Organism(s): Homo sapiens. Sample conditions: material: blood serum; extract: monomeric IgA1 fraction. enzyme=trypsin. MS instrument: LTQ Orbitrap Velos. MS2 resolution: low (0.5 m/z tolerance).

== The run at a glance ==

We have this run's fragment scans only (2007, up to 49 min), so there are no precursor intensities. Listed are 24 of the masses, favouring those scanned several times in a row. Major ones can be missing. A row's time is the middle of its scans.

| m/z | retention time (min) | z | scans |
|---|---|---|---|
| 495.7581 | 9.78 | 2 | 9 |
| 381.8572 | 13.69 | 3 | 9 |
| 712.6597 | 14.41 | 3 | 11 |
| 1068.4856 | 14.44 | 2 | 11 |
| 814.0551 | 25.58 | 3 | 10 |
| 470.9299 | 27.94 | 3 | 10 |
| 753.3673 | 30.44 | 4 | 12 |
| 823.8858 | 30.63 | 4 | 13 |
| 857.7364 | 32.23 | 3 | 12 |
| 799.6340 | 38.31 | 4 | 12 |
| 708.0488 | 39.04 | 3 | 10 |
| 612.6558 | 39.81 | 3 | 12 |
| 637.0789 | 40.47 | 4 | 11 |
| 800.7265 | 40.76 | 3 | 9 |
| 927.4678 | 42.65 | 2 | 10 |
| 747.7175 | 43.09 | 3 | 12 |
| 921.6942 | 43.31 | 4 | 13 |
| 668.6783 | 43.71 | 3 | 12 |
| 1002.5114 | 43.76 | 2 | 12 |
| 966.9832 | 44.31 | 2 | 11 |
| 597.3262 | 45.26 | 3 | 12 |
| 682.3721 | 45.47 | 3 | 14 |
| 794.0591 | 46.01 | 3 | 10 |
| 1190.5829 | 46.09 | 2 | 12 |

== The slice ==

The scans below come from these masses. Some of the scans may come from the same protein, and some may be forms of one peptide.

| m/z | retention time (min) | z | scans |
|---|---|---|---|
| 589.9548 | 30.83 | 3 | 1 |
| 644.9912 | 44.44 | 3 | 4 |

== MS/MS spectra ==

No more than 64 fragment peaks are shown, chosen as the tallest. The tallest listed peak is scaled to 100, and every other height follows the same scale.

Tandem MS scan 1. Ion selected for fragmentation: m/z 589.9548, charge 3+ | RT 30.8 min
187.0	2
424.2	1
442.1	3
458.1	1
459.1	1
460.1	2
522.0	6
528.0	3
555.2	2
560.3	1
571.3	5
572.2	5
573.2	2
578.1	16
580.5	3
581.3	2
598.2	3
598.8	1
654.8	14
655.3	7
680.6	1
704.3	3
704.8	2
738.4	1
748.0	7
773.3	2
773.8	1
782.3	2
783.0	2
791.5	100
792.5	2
Annotation: {"y15(3+)": 528.0, "y11(2+)": 598.2, "y12(2+)": 654.8, "y13(2+)": 704.3, "y14(2+)": 748.0, "y15(2+)": 791.5}
Leading candidate: SVSSVLPGCAEPWNHGK, strong

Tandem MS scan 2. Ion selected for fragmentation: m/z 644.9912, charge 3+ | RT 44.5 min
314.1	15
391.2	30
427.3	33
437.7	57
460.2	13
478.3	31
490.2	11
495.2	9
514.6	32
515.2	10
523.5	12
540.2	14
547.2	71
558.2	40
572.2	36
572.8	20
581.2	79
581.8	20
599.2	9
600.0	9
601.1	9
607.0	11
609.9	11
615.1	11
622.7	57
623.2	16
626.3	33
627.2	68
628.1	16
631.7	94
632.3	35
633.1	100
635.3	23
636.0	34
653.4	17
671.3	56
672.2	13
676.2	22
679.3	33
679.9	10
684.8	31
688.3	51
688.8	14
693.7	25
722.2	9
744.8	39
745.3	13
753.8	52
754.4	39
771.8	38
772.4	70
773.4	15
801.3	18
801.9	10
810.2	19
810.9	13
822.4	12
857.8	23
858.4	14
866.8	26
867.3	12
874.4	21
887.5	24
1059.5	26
Annotation: {"b3": 314.1, "y3": 391.2, "b4": 427.3, "y8(2+)": 437.7, "y4": 490.2, "y9(2+)": 495.2, "y5": 547.2, "b5": 558.2, "y11(2+)": 581.2, "y12(2+)": 631.7, "b6-18": 653.4, "b6": 671.3, "b6 13C": 672.2, "y6": 676.2, "b13-18(2+)": 684.8, "y13(2+)": 688.3, "b13(2+)": 693.7, "y14(2+)": 753.8, "b15(2+)": 771.8, "b7": 772.4, "b7 13C": 773.4, "y15(2+)": 810.2, "b16(2+)": 822.4, "y16(2+)": 866.8, "y8": 874.4, "b8": 887.5, "b10": 1059.5}
Leading candidate: SILIMLTDGDPTEGVTDR, very strong

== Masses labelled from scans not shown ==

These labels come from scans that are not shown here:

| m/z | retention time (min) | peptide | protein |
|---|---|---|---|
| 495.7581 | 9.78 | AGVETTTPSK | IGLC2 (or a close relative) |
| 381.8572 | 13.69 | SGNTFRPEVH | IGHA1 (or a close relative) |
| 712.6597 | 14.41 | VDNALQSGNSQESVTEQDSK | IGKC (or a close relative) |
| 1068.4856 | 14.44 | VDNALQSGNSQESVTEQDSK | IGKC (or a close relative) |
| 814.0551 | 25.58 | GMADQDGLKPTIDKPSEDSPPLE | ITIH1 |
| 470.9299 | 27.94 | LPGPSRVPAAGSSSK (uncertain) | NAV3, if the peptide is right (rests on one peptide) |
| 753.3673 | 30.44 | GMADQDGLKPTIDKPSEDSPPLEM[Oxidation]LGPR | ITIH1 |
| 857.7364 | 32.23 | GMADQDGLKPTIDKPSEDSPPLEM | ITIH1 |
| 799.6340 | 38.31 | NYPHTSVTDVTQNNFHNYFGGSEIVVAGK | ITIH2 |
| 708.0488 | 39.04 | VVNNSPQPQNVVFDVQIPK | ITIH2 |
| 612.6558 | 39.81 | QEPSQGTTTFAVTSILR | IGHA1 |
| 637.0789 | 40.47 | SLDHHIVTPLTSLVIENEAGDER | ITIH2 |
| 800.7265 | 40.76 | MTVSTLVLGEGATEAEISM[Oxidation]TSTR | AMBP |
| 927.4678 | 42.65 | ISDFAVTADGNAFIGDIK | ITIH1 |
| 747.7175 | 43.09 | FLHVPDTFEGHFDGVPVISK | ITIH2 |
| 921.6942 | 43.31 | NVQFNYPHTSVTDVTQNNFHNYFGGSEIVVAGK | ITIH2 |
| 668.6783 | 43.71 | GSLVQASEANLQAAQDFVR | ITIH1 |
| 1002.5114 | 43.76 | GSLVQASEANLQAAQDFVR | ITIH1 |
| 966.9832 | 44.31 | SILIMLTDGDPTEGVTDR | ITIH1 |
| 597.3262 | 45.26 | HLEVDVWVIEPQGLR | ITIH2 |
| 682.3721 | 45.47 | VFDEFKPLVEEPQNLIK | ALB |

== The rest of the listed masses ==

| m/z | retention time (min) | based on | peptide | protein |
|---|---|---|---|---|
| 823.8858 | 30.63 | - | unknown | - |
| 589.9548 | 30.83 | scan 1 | SVSSVLPGCAEPWNHGK | IGHA1 |
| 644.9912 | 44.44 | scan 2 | SILIMLTDGDPTEGVTDR | ITIH1 |
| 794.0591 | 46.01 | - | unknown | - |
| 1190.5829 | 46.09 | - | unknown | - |